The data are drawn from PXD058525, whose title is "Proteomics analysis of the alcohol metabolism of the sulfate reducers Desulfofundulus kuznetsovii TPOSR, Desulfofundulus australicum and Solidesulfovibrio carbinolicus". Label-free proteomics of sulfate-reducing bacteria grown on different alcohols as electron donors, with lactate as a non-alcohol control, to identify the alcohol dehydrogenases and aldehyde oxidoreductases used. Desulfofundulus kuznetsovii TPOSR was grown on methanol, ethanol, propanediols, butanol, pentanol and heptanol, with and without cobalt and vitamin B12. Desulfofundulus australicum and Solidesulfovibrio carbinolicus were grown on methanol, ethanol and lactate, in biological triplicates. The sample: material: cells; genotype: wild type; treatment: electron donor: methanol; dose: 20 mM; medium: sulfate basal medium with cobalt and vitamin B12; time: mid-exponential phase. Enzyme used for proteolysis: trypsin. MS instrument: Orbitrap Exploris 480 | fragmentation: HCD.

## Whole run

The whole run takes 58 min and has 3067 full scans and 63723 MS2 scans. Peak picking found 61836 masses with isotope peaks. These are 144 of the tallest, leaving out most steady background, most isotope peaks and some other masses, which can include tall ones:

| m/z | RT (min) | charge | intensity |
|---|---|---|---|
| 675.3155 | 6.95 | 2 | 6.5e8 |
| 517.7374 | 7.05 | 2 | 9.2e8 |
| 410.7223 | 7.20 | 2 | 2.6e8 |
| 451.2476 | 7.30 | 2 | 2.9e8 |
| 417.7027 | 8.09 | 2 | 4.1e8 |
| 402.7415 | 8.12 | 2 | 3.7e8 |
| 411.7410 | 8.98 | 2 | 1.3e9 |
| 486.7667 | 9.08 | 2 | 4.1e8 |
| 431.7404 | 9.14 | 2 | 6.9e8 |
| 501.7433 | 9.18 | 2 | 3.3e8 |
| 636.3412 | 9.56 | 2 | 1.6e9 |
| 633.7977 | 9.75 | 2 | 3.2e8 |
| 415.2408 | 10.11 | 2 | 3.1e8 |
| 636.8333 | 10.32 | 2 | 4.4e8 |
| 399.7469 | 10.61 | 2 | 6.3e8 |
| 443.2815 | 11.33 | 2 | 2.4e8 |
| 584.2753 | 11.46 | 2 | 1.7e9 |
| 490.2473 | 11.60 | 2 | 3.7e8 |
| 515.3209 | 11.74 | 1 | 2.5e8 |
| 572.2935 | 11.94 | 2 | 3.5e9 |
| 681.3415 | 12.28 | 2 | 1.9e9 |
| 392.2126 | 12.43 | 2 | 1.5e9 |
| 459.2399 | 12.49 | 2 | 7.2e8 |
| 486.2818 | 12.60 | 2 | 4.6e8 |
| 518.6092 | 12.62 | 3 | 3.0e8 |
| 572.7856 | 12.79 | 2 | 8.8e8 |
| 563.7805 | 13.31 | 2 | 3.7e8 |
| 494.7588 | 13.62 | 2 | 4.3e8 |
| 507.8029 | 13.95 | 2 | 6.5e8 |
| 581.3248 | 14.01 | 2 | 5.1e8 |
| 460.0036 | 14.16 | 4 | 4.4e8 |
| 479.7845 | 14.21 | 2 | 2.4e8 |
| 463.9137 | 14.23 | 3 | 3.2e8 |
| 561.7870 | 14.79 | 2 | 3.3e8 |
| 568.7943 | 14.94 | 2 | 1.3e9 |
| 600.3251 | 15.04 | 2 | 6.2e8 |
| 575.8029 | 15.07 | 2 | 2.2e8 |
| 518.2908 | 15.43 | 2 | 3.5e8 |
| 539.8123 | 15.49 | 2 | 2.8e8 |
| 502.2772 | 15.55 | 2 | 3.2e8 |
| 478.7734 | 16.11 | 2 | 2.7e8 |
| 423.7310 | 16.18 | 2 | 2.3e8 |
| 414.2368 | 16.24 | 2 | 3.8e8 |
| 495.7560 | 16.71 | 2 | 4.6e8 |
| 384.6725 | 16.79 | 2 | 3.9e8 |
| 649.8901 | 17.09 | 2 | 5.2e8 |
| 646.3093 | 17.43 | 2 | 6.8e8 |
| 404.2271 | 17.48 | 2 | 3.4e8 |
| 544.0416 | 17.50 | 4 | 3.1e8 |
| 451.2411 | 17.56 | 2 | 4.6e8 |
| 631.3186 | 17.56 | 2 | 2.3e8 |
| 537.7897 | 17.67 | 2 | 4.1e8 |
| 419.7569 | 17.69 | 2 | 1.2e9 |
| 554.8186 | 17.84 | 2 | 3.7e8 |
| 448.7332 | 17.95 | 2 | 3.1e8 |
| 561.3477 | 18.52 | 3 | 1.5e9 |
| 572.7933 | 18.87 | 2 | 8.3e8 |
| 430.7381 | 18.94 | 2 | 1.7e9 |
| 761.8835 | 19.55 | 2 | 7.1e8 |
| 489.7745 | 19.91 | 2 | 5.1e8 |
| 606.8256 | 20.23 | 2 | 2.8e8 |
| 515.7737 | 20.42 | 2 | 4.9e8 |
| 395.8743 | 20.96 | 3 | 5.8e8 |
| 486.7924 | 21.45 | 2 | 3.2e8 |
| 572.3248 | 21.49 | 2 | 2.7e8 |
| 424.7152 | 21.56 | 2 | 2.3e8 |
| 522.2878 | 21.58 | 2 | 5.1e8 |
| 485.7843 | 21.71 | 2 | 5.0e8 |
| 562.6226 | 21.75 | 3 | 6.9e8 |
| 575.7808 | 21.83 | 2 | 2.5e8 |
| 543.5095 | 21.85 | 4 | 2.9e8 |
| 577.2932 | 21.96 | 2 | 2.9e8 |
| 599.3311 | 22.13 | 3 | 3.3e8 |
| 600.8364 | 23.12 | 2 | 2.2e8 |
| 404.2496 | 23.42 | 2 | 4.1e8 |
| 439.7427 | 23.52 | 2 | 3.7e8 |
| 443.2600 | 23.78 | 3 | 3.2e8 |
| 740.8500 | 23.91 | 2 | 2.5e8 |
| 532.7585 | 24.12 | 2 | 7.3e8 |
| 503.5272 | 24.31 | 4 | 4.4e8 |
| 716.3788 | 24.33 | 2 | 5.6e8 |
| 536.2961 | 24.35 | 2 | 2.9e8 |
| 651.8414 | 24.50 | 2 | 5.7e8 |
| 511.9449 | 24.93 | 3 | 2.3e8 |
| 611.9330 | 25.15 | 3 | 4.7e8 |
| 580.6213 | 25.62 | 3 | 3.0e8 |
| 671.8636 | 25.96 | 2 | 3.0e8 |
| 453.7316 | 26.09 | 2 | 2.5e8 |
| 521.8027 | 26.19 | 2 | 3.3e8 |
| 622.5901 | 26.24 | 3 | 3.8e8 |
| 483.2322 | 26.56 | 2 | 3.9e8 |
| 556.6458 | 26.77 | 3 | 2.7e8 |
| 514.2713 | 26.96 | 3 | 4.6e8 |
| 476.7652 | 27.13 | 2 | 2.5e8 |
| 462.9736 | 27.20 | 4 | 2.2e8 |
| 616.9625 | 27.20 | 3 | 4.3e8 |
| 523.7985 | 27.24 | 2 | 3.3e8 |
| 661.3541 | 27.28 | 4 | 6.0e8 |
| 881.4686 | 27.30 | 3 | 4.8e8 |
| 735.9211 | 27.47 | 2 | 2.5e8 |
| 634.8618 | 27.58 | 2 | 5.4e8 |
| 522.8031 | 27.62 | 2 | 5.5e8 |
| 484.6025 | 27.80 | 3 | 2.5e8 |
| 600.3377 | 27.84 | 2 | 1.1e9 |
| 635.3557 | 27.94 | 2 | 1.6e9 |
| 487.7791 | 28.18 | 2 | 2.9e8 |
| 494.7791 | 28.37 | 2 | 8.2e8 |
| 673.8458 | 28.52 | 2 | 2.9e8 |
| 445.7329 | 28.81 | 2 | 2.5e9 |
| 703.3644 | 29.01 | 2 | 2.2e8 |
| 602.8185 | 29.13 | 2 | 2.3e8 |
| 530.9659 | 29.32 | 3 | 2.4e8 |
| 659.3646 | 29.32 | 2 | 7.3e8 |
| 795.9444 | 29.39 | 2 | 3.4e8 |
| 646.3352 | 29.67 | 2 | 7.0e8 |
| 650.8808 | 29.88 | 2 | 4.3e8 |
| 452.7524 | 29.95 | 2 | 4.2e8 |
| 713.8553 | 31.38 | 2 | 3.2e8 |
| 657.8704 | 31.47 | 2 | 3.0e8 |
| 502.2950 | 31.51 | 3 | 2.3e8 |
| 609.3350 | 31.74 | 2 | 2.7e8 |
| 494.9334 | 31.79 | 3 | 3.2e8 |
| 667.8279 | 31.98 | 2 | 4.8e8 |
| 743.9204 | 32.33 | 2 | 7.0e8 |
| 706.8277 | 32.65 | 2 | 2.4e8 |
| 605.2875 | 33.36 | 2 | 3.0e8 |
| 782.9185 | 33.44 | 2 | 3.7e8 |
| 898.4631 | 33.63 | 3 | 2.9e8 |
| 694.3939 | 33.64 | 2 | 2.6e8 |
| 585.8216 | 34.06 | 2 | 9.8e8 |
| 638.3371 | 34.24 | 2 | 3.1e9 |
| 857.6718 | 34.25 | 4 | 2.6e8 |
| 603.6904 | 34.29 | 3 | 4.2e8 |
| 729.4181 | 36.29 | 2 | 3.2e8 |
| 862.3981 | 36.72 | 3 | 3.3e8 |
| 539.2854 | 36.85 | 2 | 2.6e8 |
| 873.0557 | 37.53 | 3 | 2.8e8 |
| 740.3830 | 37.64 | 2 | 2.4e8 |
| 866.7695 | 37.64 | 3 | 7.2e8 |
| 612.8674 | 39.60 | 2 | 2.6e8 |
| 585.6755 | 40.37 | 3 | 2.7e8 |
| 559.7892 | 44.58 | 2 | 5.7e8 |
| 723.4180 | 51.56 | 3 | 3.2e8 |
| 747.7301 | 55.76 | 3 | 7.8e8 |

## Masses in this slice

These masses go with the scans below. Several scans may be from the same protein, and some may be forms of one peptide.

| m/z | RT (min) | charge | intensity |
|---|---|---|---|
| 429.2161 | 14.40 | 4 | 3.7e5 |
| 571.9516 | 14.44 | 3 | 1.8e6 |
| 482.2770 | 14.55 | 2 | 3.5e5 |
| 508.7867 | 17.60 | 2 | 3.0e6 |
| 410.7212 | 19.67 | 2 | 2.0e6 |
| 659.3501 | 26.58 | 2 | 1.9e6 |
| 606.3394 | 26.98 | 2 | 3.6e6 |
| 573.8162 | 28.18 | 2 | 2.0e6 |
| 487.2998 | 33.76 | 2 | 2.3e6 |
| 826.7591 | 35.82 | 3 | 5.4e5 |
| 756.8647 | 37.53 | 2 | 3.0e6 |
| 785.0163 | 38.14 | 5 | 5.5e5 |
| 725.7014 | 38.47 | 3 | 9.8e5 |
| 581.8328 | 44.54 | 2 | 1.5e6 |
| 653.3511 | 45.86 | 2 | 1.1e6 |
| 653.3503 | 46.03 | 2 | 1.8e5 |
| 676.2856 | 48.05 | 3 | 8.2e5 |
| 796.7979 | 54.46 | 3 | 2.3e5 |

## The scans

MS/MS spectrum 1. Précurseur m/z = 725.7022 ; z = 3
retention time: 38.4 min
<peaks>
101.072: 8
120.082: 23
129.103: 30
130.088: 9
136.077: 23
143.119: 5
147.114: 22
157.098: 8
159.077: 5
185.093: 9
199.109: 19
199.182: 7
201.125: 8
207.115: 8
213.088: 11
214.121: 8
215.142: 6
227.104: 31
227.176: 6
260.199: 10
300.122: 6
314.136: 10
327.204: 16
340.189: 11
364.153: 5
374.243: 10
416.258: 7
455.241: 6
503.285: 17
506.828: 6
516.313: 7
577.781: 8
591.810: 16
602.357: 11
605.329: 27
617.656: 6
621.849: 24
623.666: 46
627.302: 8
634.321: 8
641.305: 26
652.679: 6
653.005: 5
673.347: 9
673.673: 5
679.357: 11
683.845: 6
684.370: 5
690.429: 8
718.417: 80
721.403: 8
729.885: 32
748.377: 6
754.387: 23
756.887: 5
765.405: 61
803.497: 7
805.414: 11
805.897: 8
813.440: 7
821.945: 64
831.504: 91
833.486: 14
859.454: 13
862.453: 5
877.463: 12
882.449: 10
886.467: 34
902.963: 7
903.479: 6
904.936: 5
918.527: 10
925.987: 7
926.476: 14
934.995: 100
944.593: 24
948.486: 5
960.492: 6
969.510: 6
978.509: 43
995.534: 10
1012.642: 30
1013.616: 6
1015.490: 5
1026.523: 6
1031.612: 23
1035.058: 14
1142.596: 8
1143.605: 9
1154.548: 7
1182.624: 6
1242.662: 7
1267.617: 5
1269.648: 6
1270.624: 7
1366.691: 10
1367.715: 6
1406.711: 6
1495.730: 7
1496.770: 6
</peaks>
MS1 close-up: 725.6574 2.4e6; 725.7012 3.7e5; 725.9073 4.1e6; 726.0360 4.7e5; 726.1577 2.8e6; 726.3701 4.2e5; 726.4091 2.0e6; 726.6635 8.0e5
Likeliest peptide: TGPDSPLTTYFLQIGEHNGK - 99%
Fragment ions: 147.11 y1 | 455.24 y4 | 641.31 y6 | 754.39 y7 | 882.45 y8 | 995.53 y9 | 1142.60 y10 | 1406.71 y12 | 859.45 y15 2+ | 902.96 y16 2+ | 960.49 y17 2+ | 159.08 b2 | 129.10 y1-H2O | 130.09 y1-NH3 | 978.51 y9-NH3 | 1015.49 b10-H2O | 101.07 imm Q | 120.08 imm F | 136.08 imm Y | 1143.61 y10 isotope
Looks chimeric with: KYEALLLLSPELATDNRQEIVENLK [z=4] - 260.20 y2 | 374.24 y3 | 503.29 y4 | 602.36 y5 | 605.33 b5 | 718.42 b6 | 831.50 b7 | 944.59 b8

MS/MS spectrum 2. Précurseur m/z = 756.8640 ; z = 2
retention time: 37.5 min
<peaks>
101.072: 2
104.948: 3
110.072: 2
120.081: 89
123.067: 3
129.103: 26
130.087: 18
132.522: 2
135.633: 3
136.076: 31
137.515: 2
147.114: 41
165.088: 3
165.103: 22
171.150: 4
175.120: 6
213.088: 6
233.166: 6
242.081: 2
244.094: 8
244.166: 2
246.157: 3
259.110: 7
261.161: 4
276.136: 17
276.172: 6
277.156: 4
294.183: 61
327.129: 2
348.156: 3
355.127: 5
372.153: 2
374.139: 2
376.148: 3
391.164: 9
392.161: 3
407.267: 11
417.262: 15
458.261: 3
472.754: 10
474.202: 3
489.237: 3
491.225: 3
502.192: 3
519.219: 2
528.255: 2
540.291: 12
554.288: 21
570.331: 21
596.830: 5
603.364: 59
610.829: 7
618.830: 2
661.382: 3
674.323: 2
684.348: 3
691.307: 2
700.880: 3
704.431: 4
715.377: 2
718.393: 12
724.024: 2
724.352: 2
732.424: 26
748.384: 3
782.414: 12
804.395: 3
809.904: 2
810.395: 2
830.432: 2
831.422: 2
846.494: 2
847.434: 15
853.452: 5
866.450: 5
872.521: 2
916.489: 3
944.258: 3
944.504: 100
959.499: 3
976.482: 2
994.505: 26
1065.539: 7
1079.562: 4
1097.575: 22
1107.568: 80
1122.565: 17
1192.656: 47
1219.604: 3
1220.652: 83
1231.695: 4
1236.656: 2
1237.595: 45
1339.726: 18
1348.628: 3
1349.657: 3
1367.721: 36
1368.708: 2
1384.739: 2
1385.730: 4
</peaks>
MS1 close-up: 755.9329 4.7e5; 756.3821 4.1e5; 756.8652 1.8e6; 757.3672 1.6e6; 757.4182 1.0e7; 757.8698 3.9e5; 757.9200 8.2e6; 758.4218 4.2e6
Likeliest peptide: FQDGAFEDPFLAR - 99%
Fragment ions: 175.12 y1 | 246.16 y2 | 603.36 y5 | 718.39 y6 | 847.43 y7 | 994.51 y8 | 1065.54 y9 | 1122.57 y10 | 1237.60 y11 | 276.14 b2 | 391.16 b3 | 519.22 b5 | 1348.63 y12-NH3 | 674.32 y12-H2O 2+ | 259.11 b2-NH3 | 374.14 b3-NH3 | 502.19 b5-NH3 | 491.23 a5 | 244.09 internal DGA | 348.16 internal AFE | 372.15 internal QDGA | 101.07 imm Q | 120.08 imm F
Looks chimeric with: LFRPFAPDYLFK [z=2] - 147.11 y1 | 261.16 b2 | 294.18 y2 | 407.27 y3 | 417.26 b3 | 570.33 y4 | 661.38 b5 | 732.42 b6 | 782.41 y6 | 853.45 y7 | 944.50 b8 | 1097.58 y9 | 1107.57 b9 | 1220.65 b10 | 1367.72 b11

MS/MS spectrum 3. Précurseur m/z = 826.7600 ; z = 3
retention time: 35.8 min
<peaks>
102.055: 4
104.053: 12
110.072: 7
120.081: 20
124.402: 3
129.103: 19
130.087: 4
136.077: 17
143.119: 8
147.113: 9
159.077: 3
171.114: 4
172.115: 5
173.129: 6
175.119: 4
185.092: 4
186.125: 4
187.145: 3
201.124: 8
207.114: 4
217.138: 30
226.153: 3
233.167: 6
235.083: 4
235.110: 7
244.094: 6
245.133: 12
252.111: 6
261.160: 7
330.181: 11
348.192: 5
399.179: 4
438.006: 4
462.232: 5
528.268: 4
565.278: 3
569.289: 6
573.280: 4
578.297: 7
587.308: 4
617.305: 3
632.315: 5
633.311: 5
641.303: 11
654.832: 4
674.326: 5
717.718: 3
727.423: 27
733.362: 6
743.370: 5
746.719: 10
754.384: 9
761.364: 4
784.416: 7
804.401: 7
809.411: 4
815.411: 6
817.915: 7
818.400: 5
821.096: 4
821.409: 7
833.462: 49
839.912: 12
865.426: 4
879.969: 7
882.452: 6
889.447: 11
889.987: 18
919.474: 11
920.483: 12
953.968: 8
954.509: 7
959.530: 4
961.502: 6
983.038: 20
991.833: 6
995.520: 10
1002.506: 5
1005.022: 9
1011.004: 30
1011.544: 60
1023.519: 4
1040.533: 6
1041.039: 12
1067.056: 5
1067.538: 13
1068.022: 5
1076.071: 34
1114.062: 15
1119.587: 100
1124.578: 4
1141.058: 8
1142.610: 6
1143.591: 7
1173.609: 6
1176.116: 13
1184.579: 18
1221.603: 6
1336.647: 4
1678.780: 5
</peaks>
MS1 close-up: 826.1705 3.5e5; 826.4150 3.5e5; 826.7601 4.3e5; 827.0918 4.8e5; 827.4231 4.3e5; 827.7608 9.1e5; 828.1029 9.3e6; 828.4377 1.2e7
Against scan 1, this peptide measures about 303.17 Da heavier. The peaks in common include scan 1's y1, y6, y7, y8, y9 and y10.
Likeliest peptide: FRTGPDSPLTTYFLQIGEHNGK - 90%
Fragment ions: 147.11 y1 | 641.30 y6 | 754.38 y7 | 882.45 y8 | 995.52 y9 | 1142.61 y10 | 674.33 b6 | 761.36 b7 | 1173.61 b11 | 587.31 b11 2+ | 1336.65 b12 | 919.47 b16 2+ | 129.10 y1-H2O | 130.09 y1-NH3 | 186.13 y2-H2O | 865.43 y8-NH3 | 1124.58 y10-H2O | 528.27 b10-NH3 2+ | 578.30 b11-H2O 2+ | 733.36 b13-H2O 2+ | 102.06 imm E | 110.07 imm H | 120.08 imm F | 136.08 imm Y

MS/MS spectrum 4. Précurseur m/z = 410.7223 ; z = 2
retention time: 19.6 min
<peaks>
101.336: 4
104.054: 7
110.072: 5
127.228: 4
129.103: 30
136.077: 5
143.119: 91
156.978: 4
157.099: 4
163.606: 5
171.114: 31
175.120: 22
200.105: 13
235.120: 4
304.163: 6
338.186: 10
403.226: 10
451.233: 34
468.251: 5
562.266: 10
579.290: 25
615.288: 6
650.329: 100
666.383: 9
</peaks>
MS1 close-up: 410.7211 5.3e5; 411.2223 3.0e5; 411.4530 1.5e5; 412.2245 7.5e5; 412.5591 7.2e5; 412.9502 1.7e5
Likeliest peptide: GLAQFER - 99%
Fragment ions: 175.12 y1 | 304.16 y2 | 451.23 y3 | 579.29 y4 | 650.33 y5 | 171.11 b2 | 562.27 y4-NH3 | 143.12 a2 | 200.11 internal AQ

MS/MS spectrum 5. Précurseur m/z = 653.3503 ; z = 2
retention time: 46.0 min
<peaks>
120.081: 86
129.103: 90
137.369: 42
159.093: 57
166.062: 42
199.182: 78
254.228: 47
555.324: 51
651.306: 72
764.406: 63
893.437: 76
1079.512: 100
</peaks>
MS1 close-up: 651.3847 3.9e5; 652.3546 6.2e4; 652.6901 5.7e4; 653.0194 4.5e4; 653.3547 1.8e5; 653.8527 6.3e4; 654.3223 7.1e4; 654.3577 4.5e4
Likeliest peptide: LLWELAEEFR - 90%
Fragment ions: 651.31 y5 | 764.41 y6 | 893.44 y7 | 1079.51 y8 | 199.18 a2 | 120.08 imm F | 159.09 imm W

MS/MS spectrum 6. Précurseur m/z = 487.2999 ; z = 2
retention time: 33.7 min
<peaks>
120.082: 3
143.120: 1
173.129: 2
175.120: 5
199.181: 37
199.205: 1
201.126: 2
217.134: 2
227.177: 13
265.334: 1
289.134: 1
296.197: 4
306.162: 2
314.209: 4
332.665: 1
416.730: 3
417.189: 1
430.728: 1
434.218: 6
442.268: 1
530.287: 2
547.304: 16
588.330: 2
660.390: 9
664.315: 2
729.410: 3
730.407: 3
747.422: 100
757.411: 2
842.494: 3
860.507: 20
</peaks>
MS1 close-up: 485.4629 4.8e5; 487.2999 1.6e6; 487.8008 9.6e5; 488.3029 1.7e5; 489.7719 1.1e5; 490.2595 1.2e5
Likeliest peptide: ILSLLQMR - 99%
Fragment ions: 175.12 y1 | 306.16 y2 | 434.22 y3 | 547.30 y4 | 660.39 y5 | 747.42 y6 | 860.51 y7 | 227.18 b2 | 314.21 b3 | 289.13 y2-NH3 | 417.19 y3-NH3 | 729.41 y6-H2O | 842.49 y7-H2O | 296.20 b3-H2O | 199.18 a2 | 173.13 internal LS-CO | 201.13 internal LS | 442.27 internal SLLQ

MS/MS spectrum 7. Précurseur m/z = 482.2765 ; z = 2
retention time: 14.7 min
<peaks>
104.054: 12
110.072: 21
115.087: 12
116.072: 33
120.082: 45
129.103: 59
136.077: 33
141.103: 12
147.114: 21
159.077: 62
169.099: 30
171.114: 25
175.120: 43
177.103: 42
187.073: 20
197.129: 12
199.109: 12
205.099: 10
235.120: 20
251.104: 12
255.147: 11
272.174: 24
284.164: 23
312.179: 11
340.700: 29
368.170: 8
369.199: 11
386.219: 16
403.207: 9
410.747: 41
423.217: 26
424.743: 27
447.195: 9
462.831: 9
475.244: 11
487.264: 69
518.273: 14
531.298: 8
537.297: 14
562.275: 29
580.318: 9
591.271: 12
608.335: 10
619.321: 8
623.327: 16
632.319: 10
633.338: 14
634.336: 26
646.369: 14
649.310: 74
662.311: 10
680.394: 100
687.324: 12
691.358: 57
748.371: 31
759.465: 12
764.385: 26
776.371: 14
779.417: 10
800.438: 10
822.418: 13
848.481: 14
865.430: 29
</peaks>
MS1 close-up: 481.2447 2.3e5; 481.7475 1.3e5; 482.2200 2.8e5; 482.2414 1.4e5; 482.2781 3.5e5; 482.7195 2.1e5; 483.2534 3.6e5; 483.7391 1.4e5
Likeliest peptide: GFIKPHPAP - 95%
Fragment ions: 116.07 y1 | 284.16 y3 | 518.27 y5 | 646.37 y6 | 759.47 y7 | 205.10 b2 | 272.17 b5 2+ | 680.39 b6 | 340.70 b6 2+ | 848.48 b8 | 424.74 b8 2+ | 169.10 y2-H2O | 177.10 a2 | 110.07 imm H | 120.08 imm F

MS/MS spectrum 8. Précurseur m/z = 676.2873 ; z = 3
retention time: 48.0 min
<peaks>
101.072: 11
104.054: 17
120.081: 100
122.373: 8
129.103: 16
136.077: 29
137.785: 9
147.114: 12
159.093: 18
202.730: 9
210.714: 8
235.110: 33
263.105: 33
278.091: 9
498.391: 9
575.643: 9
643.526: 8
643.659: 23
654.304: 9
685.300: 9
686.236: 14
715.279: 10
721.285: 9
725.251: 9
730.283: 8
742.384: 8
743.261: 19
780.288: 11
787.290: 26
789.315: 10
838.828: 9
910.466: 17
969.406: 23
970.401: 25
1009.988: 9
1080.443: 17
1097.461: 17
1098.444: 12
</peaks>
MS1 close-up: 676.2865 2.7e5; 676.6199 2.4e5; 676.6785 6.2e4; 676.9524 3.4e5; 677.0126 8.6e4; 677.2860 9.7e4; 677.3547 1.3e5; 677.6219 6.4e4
Likeliest peptide: unidentified

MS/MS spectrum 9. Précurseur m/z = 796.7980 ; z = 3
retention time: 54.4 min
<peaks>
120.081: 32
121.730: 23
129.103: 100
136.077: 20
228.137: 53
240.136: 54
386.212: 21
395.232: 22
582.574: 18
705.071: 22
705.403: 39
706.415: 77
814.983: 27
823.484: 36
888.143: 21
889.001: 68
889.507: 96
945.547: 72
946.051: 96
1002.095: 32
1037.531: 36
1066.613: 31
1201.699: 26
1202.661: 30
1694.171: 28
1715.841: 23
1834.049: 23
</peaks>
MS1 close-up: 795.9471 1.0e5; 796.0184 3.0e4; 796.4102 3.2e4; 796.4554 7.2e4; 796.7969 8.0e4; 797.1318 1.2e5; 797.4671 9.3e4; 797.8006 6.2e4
Likeliest peptide: GTVQILMQNLETLKIPTLFTK - 90%
Fragment ions: 395.23 y3 | 706.42 y6 | 823.48 y14 2+ | 889.00 y15 2+ | 945.55 y16 2+ | 1002.10 y17 2+ | 386.21 b4 | 129.10 y1-H2O | 814.98 y14-NH3 2+ | 240.14 b3-H2O | 120.08 imm F | 889.51 y15 2+ isotope | 946.05 y16 2+ isotope

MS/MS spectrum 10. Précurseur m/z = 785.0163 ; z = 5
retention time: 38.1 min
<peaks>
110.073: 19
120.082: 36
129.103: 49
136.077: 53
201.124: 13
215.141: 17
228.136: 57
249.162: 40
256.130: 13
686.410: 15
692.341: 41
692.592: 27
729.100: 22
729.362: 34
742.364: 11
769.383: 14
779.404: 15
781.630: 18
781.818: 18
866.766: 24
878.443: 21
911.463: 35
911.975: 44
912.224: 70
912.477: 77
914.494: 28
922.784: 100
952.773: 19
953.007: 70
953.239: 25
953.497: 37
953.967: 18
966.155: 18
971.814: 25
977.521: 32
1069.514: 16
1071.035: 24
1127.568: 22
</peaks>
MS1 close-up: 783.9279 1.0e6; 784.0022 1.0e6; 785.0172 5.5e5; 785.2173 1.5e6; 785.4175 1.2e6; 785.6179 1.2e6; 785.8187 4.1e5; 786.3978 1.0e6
Likeliest peptide: unassigned

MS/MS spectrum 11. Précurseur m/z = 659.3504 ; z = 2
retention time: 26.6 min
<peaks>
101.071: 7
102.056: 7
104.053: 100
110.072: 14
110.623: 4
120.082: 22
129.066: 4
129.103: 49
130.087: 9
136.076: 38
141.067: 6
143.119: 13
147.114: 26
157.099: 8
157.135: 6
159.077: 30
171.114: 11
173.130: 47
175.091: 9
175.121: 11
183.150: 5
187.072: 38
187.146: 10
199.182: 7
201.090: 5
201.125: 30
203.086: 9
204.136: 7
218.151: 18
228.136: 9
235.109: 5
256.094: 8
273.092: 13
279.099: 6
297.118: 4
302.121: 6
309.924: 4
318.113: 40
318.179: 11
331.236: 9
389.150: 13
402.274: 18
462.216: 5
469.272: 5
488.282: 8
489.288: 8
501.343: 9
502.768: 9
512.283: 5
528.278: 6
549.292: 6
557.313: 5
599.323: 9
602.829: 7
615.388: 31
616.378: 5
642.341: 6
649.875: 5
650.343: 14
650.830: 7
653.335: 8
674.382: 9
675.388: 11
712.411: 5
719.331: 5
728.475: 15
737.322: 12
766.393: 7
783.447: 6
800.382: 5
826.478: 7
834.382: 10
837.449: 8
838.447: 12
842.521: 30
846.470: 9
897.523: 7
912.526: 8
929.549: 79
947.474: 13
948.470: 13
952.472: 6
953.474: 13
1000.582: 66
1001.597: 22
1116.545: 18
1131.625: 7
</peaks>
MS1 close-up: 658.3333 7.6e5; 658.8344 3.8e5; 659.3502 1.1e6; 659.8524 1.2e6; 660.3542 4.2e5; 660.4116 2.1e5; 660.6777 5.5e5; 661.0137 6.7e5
Likeliest peptide: DAMASNINVALAK - 99%
Fragment ions: 147.11 y1 | 218.15 y2 | 331.24 y3 | 402.27 y4 | 501.34 y5 | 615.39 y6 | 728.48 y7 | 842.52 y8 | 929.55 y9 | 1000.58 y10 | 1131.63 y11 | 187.07 b2 | 318.11 b3 | 389.15 b4 | 129.10 y1-H2O | 130.09 y1-NH3 | 201.13 y2-NH3 | 912.53 y9-NH3 | 557.31 y11-H2O 2+ | 159.08 a2 | 650.34 parent-H2O 2+ | 650.83 parent-NH3 2+ | 143.12 internal VA-CO | 171.11 internal VA | 175.09 internal AM-CO | 203.09 internal AM | 228.14 internal NI | 104.05 imm M

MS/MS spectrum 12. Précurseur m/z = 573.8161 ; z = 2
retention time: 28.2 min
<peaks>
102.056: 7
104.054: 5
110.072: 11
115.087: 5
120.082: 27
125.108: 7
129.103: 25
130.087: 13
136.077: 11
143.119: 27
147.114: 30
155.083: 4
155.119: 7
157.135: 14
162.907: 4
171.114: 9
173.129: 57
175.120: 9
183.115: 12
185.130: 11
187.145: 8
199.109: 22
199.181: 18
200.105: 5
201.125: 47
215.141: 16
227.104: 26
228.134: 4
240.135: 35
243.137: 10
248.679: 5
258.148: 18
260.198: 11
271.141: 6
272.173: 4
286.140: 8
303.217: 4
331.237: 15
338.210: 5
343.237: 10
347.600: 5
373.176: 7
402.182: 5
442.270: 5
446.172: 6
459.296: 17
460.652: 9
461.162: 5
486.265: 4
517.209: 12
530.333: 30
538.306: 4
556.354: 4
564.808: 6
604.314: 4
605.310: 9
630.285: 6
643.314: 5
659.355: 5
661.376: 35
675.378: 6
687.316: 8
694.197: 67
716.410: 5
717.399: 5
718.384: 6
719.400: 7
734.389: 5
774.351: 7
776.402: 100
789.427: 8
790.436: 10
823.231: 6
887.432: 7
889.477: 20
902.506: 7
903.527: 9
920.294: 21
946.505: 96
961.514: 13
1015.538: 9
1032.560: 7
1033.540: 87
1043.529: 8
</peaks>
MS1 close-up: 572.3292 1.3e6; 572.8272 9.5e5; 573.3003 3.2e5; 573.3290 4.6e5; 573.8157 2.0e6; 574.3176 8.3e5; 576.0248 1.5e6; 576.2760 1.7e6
Likeliest peptide: LSGLDMAQAIK - 99%
Fragment ions: 147.11 y1 | 260.20 y2 | 331.24 y3 | 459.30 y4 | 530.33 y5 | 661.38 y6 | 776.40 y7 | 889.48 y8 | 946.51 y9 | 1033.54 y10 | 201.13 b2 | 258.15 b3 | 486.27 b5 | 887.43 b9 | 129.10 y1-H2O | 130.09 y1-NH3 | 442.27 y4-NH3 | 1015.54 y10-H2O | 183.12 b2-H2O | 240.14 b3-H2O | 173.13 a2 | 564.81 parent-H2O 2+ | 143.12 internal GL-CO | 157.14 internal AI-CO | 171.11 internal GL | 185.13 internal AI | 200.11 internal AQ | 271.14 internal AQA | 286.14 internal GLD | 373.18 internal SGLD | 402.18 internal MAQA | 446.17 internal DMAQ | 104.05 imm M

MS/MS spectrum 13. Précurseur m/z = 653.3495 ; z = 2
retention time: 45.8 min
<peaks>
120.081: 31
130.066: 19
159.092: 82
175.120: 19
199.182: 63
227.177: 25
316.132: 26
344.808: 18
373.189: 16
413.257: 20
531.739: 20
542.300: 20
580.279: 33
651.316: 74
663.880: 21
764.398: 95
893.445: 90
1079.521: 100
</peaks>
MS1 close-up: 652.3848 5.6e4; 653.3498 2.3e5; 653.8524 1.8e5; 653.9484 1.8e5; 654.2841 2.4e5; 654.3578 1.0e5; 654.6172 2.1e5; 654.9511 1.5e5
The same precursor as scan 5 and at about the same time. Shared peaks include that scan's y5, y6, y7 and y8.
Likeliest peptide: LLWELAEEFR - 99%
Fragment ions: 175.12 y1 | 580.28 y4 | 651.32 y5 | 764.40 y6 | 893.45 y7 | 1079.52 y8 | 227.18 b2 | 413.26 b3 | 542.30 b4 | 199.18 a2 | 316.13 internal WE | 120.08 imm F | 159.09 imm W

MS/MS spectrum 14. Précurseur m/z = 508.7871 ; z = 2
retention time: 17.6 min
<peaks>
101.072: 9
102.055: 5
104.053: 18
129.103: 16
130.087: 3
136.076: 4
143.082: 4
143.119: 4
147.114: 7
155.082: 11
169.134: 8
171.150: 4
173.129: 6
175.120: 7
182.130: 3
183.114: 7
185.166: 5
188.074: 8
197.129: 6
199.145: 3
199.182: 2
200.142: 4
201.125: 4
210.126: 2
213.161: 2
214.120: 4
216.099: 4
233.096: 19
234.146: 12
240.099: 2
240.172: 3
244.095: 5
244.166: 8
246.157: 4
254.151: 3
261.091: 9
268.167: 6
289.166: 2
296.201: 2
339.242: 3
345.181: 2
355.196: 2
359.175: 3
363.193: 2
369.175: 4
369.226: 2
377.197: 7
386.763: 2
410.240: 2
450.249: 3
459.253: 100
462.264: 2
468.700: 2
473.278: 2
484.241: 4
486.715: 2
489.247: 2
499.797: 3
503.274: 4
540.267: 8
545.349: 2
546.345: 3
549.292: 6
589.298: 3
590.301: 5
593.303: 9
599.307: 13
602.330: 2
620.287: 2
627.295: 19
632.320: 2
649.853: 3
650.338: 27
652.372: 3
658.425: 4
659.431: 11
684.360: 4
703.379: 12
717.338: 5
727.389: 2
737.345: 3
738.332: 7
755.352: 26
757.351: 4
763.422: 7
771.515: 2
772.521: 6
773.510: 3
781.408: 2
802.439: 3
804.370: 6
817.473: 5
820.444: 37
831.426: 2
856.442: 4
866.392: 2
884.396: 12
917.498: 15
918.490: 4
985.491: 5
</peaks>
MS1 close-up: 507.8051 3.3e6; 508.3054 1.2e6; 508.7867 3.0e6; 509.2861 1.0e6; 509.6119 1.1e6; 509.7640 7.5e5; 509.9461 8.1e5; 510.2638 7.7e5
Likeliest peptide: VPGITSVESK - 99%
Fragment ions: 147.11 y1 | 234.15 y2 | 363.19 y3 | 462.26 y4 | 549.29 y5 | 650.34 y6 | 763.42 y7 | 820.44 y8 | 917.50 y9 | 459.25 y9 2+ | 197.13 b2 | 254.15 b3 | 129.10 y1-H2O | 130.09 y1-NH3 | 345.18 y3-H2O | 632.32 y6-H2O | 802.44 y8-H2O | 450.25 y9-H2O 2+ | 169.13 a2 | 268.17 internal PGI | 102.06 imm E
Looks chimeric with: VLSPMGDAAR [z=2] - 175.12 y1 | 213.16 b2 | 246.16 y2 | 489.25 y5 | 620.29 y6 | 717.34 y7 | 804.37 y8

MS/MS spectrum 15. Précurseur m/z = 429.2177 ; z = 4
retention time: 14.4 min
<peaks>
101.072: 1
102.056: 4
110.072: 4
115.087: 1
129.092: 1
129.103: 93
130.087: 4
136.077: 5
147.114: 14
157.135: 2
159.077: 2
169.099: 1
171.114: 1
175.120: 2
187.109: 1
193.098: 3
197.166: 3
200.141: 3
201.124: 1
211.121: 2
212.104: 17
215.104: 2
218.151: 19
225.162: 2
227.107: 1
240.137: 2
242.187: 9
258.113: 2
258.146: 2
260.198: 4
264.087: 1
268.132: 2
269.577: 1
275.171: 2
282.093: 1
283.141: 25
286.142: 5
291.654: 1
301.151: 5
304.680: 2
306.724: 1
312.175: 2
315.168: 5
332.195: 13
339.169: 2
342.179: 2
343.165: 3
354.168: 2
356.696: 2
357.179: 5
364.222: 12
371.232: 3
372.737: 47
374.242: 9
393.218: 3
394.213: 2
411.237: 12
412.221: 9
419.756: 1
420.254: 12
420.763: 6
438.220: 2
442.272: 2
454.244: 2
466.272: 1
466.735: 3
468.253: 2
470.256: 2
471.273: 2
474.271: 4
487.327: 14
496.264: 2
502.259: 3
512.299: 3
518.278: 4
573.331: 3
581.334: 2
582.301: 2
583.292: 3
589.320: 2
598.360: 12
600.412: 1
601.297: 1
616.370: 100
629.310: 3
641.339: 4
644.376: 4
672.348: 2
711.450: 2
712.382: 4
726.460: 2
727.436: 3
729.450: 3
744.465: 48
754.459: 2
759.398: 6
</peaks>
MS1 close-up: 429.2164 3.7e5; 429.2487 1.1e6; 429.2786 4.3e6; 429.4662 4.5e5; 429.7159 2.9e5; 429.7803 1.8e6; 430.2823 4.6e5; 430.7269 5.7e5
Likeliest peptide: ARPEQEAGYAEHLSR - 90%
Fragment ions: 175.12 y1 | 512.30 y4 | 641.34 y5 | 712.38 y6 | 356.70 y6 2+ | 438.22 y7 2+ | 466.74 y8 2+ | 502.26 y9 2+ | 454.24 b4 | 582.30 b5 | 291.65 b5 2+ | 211.12 b2-NH3 | 283.14 b5-NH3 2+ | 101.07 imm Q | 102.06 imm E | 110.07 imm H | 136.08 imm Y
Looks chimeric with: QELIVQK [z=2] - 147.11 y1 | 275.17 y2 | 374.24 y3 | 487.33 y4 | 600.41 y5 | 729.45 y6

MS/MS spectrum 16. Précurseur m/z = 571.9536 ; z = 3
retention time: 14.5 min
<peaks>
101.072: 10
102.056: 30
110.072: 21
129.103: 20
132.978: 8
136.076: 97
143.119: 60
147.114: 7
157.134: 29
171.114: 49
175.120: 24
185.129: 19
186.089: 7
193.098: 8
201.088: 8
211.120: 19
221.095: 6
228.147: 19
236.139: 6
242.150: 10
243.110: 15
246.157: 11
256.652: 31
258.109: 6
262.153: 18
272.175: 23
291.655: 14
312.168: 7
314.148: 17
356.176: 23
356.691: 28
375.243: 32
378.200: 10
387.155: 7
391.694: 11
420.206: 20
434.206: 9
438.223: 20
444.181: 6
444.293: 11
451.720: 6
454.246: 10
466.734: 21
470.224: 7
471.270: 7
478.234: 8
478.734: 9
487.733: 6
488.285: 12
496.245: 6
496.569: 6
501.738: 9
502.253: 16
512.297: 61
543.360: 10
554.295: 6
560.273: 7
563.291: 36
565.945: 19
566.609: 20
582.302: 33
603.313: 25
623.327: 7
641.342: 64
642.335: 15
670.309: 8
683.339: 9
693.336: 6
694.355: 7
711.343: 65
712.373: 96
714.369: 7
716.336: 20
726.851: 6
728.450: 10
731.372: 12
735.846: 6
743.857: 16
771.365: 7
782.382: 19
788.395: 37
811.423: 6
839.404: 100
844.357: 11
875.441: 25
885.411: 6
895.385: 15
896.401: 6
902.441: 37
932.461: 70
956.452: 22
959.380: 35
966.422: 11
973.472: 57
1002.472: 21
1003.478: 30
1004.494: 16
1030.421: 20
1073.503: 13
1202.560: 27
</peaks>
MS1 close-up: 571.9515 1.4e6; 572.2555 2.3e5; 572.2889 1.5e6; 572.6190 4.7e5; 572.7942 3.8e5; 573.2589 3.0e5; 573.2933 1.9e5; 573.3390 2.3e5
Same neutral mass as scan 15, at another charge and at about the same time. The peaks in common include that scan's y1, y4, y5, y6, y6 2+, y7 2+, y8 2+ and y9 2+.
Likeliest peptide: ARPEQEAGYAEHLSR - 99%
Fragment ions: 175.12 y1 | 262.15 y2 | 512.30 y4 | 256.65 y4 2+ | 641.34 y5 | 712.37 y6 | 356.69 y6 2+ | 875.44 y7 | 438.22 y7 2+ | 932.46 y8 | 466.73 y8 2+ | 502.25 y9 2+ | 743.86 y13 2+ | 228.15 b2 | 454.25 b4 | 582.30 b5 | 291.66 b5 2+ | 711.34 b6 | 356.18 b6 2+ | 782.38 b7 | 391.69 b7 2+ | 839.40 b8 | 420.21 b8 2+ | 1002.47 b9 | 501.74 b9 2+ | 1073.50 b10 | 1202.56 b11 | 670.31 b12 2+ | 726.85 b13 2+ | 623.33 y5-H2O | 312.17 y5-H2O 2+ | 211.12 b2-NH3 | 693.34 b6-H2O | 565.95 parent-H2O 3+ | 193.10 internal GY-CO | 201.09 internal EA | 221.10 internal GY | 258.11 internal EQ | 387.16 internal EQE | 101.07 imm Q | 102.06 imm E | 110.07 imm H | 136.08 imm Y
Looks chimeric with: AVANGQDIEAR [z=2] - 171.11 b2 | 242.15 b3 | 246.16 y2 | 488.29 y4 | 603.31 y5 | 731.37 y6 | 788.40 y7 | 902.44 y8 | 973.47 y9

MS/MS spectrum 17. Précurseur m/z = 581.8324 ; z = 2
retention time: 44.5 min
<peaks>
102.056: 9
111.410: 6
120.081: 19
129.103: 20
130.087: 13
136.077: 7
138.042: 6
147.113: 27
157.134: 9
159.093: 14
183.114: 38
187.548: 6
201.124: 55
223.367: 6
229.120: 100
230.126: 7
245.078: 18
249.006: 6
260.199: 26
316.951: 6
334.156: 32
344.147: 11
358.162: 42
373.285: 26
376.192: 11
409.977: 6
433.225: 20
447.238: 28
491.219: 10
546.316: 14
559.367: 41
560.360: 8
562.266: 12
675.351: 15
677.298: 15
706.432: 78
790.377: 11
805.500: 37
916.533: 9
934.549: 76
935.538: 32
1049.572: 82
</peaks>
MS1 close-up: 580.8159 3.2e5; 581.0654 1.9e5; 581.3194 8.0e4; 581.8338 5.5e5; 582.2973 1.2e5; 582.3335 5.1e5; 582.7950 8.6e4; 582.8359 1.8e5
Likeliest peptide: LDEVFWLIK - 99%
Fragment ions: 147.11 y1 | 260.20 y2 | 373.29 y3 | 559.37 y4 | 706.43 y5 | 805.50 y6 | 934.55 y7 | 1049.57 y8 | 229.12 b2 | 358.16 b3 | 790.38 b6 | 129.10 y1-H2O | 130.09 y1-NH3 | 916.53 y7-H2O | 201.12 a2 | 245.08 internal DE | 334.16 internal FW | 344.15 internal DEV | 433.23 internal VFW | 447.24 internal FWL | 491.22 internal DEVF | 562.27 internal EVFW | 102.06 imm E | 120.08 imm F | 159.09 imm W

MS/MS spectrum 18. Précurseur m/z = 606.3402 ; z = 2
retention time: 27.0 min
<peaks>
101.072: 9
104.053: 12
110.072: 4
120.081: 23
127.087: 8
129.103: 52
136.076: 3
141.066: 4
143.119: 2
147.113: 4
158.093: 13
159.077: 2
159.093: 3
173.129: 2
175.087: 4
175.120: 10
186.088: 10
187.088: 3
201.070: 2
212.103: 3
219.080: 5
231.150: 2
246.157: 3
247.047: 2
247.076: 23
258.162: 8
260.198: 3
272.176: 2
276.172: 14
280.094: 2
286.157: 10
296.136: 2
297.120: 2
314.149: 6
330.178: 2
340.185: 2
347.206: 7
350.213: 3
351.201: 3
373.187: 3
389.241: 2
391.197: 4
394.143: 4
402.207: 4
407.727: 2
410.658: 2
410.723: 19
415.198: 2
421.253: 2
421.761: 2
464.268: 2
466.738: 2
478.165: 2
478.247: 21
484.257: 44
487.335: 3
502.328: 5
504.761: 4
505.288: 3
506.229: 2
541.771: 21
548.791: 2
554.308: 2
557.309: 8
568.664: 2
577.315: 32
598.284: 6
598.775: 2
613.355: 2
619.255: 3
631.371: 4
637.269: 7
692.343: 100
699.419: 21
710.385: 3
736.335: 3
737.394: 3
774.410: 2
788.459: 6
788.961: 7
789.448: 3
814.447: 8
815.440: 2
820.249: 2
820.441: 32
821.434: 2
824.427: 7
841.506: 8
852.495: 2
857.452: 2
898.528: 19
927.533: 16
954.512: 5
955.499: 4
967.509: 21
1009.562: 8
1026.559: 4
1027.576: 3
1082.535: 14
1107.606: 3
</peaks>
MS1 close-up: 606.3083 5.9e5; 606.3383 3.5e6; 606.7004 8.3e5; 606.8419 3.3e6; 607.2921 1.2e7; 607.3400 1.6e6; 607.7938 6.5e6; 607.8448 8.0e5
Likeliest peptide: NAQGPIEIELK - 99%
Fragment ions: 147.11 y1 | 260.20 y2 | 389.24 y3 | 502.33 y4 | 631.37 y5 | 841.51 y7 | 421.25 y7 2+ | 898.53 y8 | 186.09 b2 | 314.15 b3 | 129.10 y1-H2O | 613.36 y5-H2O | 1009.56 y9-NH3 | 505.29 y9-NH3 2+ | 296.14 b3-H2O | 297.12 b3-NH3 | 692.34 b7-H2O | 158.09 a2 | 340.19 internal PIE | 101.07 imm Q
Looks chimeric with: MDFKDVMTAR [z=2] - 175.12 y1 | 246.16 y2 | 247.08 b2 | 347.21 y3 | 394.14 b3 | 478.25 y4 | 577.32 y5 | 637.27 b5 | 736.34 b6 | 820.44 y7 | 967.51 y8 | 1082.54 y9

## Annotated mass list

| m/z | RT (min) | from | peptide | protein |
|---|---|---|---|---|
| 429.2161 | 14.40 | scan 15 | ARPEQEAGYAEHLSR | Chromosome segregation protein SMC (A0A4V0YR12) |
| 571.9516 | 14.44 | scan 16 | ARPEQEAGYAEHLSR | Chromosome segregation protein SMC (A0A4V0YR12) |
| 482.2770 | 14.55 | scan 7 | GFIKPHPAP | Uncharacterized protein (A0A4P6HSA4) |
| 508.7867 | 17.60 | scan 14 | VPGITSVESK | Chromosome segregation protein SMC (A0A4V0YR12) |
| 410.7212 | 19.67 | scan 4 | GLAQFER | Chromosome segregation protein SMC (A0A4V0YR12) |
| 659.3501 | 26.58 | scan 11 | DAMASNINVALAK | Chromosome segregation protein SMC (A0A4V0YR12) |
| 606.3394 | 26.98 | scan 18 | NAQGPIEIELK | Chromosome segregation protein SMC (A0A4V0YR12) |
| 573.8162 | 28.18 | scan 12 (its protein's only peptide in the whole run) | LSGLDMAQAIK | diguanylate cyclase (A0A4V0YQH0) (rests on one peptide) |
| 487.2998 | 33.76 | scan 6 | ILSLLQMR | Chromosome segregation protein SMC (A0A4V0YR12) |
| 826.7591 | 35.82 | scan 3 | FRTGPDSPLTTYFLQIGEHNGK | Chromosome segregation protein SMC (A0A4V0YR12) |
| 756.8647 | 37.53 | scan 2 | FQDGAFEDPFLAR | Chromosome segregation protein SMC (A0A4V0YR12) |
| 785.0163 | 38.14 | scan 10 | no label | - |
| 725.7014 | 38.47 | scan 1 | TGPDSPLTTYFLQIGEHNGK | Chromosome segregation protein SMC (A0A4V0YR12) |
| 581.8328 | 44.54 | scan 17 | LDEVFWLIK | Chromosome segregation protein SMC (A0A4V0YR12) |
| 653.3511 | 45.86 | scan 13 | LLWELAEEFR | Chromosome segregation protein SMC (A0A4V0YR12) |
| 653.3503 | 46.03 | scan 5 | LLWELAEEFR | Chromosome segregation protein SMC (A0A4V0YR12) |
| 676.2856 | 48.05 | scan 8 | no label | - |
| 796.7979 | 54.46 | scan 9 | GTVQILMQNLETLKIPTLFTK | Uncharacterized protein (A0A4P6HSA4) |

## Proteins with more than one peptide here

- Scans 1, 2, 3, 4, 5, 6, 11, 13, 14, 15, 16, 17 and 18: 11 peptides of Chromosome segregation protein SMC (C3Y92_13550, A0A4V0YR12, Solidesulfovibrio carbinolicus). These scans cover residues 48-60, 74-106, 168-174, 198-212, 235-252, 263-275, 313-322 and 346-354 of its 395 residues.
- Scans 7 and 9: 2 peptides of Uncharacterized protein (C3Y92_13800, A0A4P6HSA4, Solidesulfovibrio carbinolicus). These scans cover residues 77-97 and 108-116 of its 116 residues.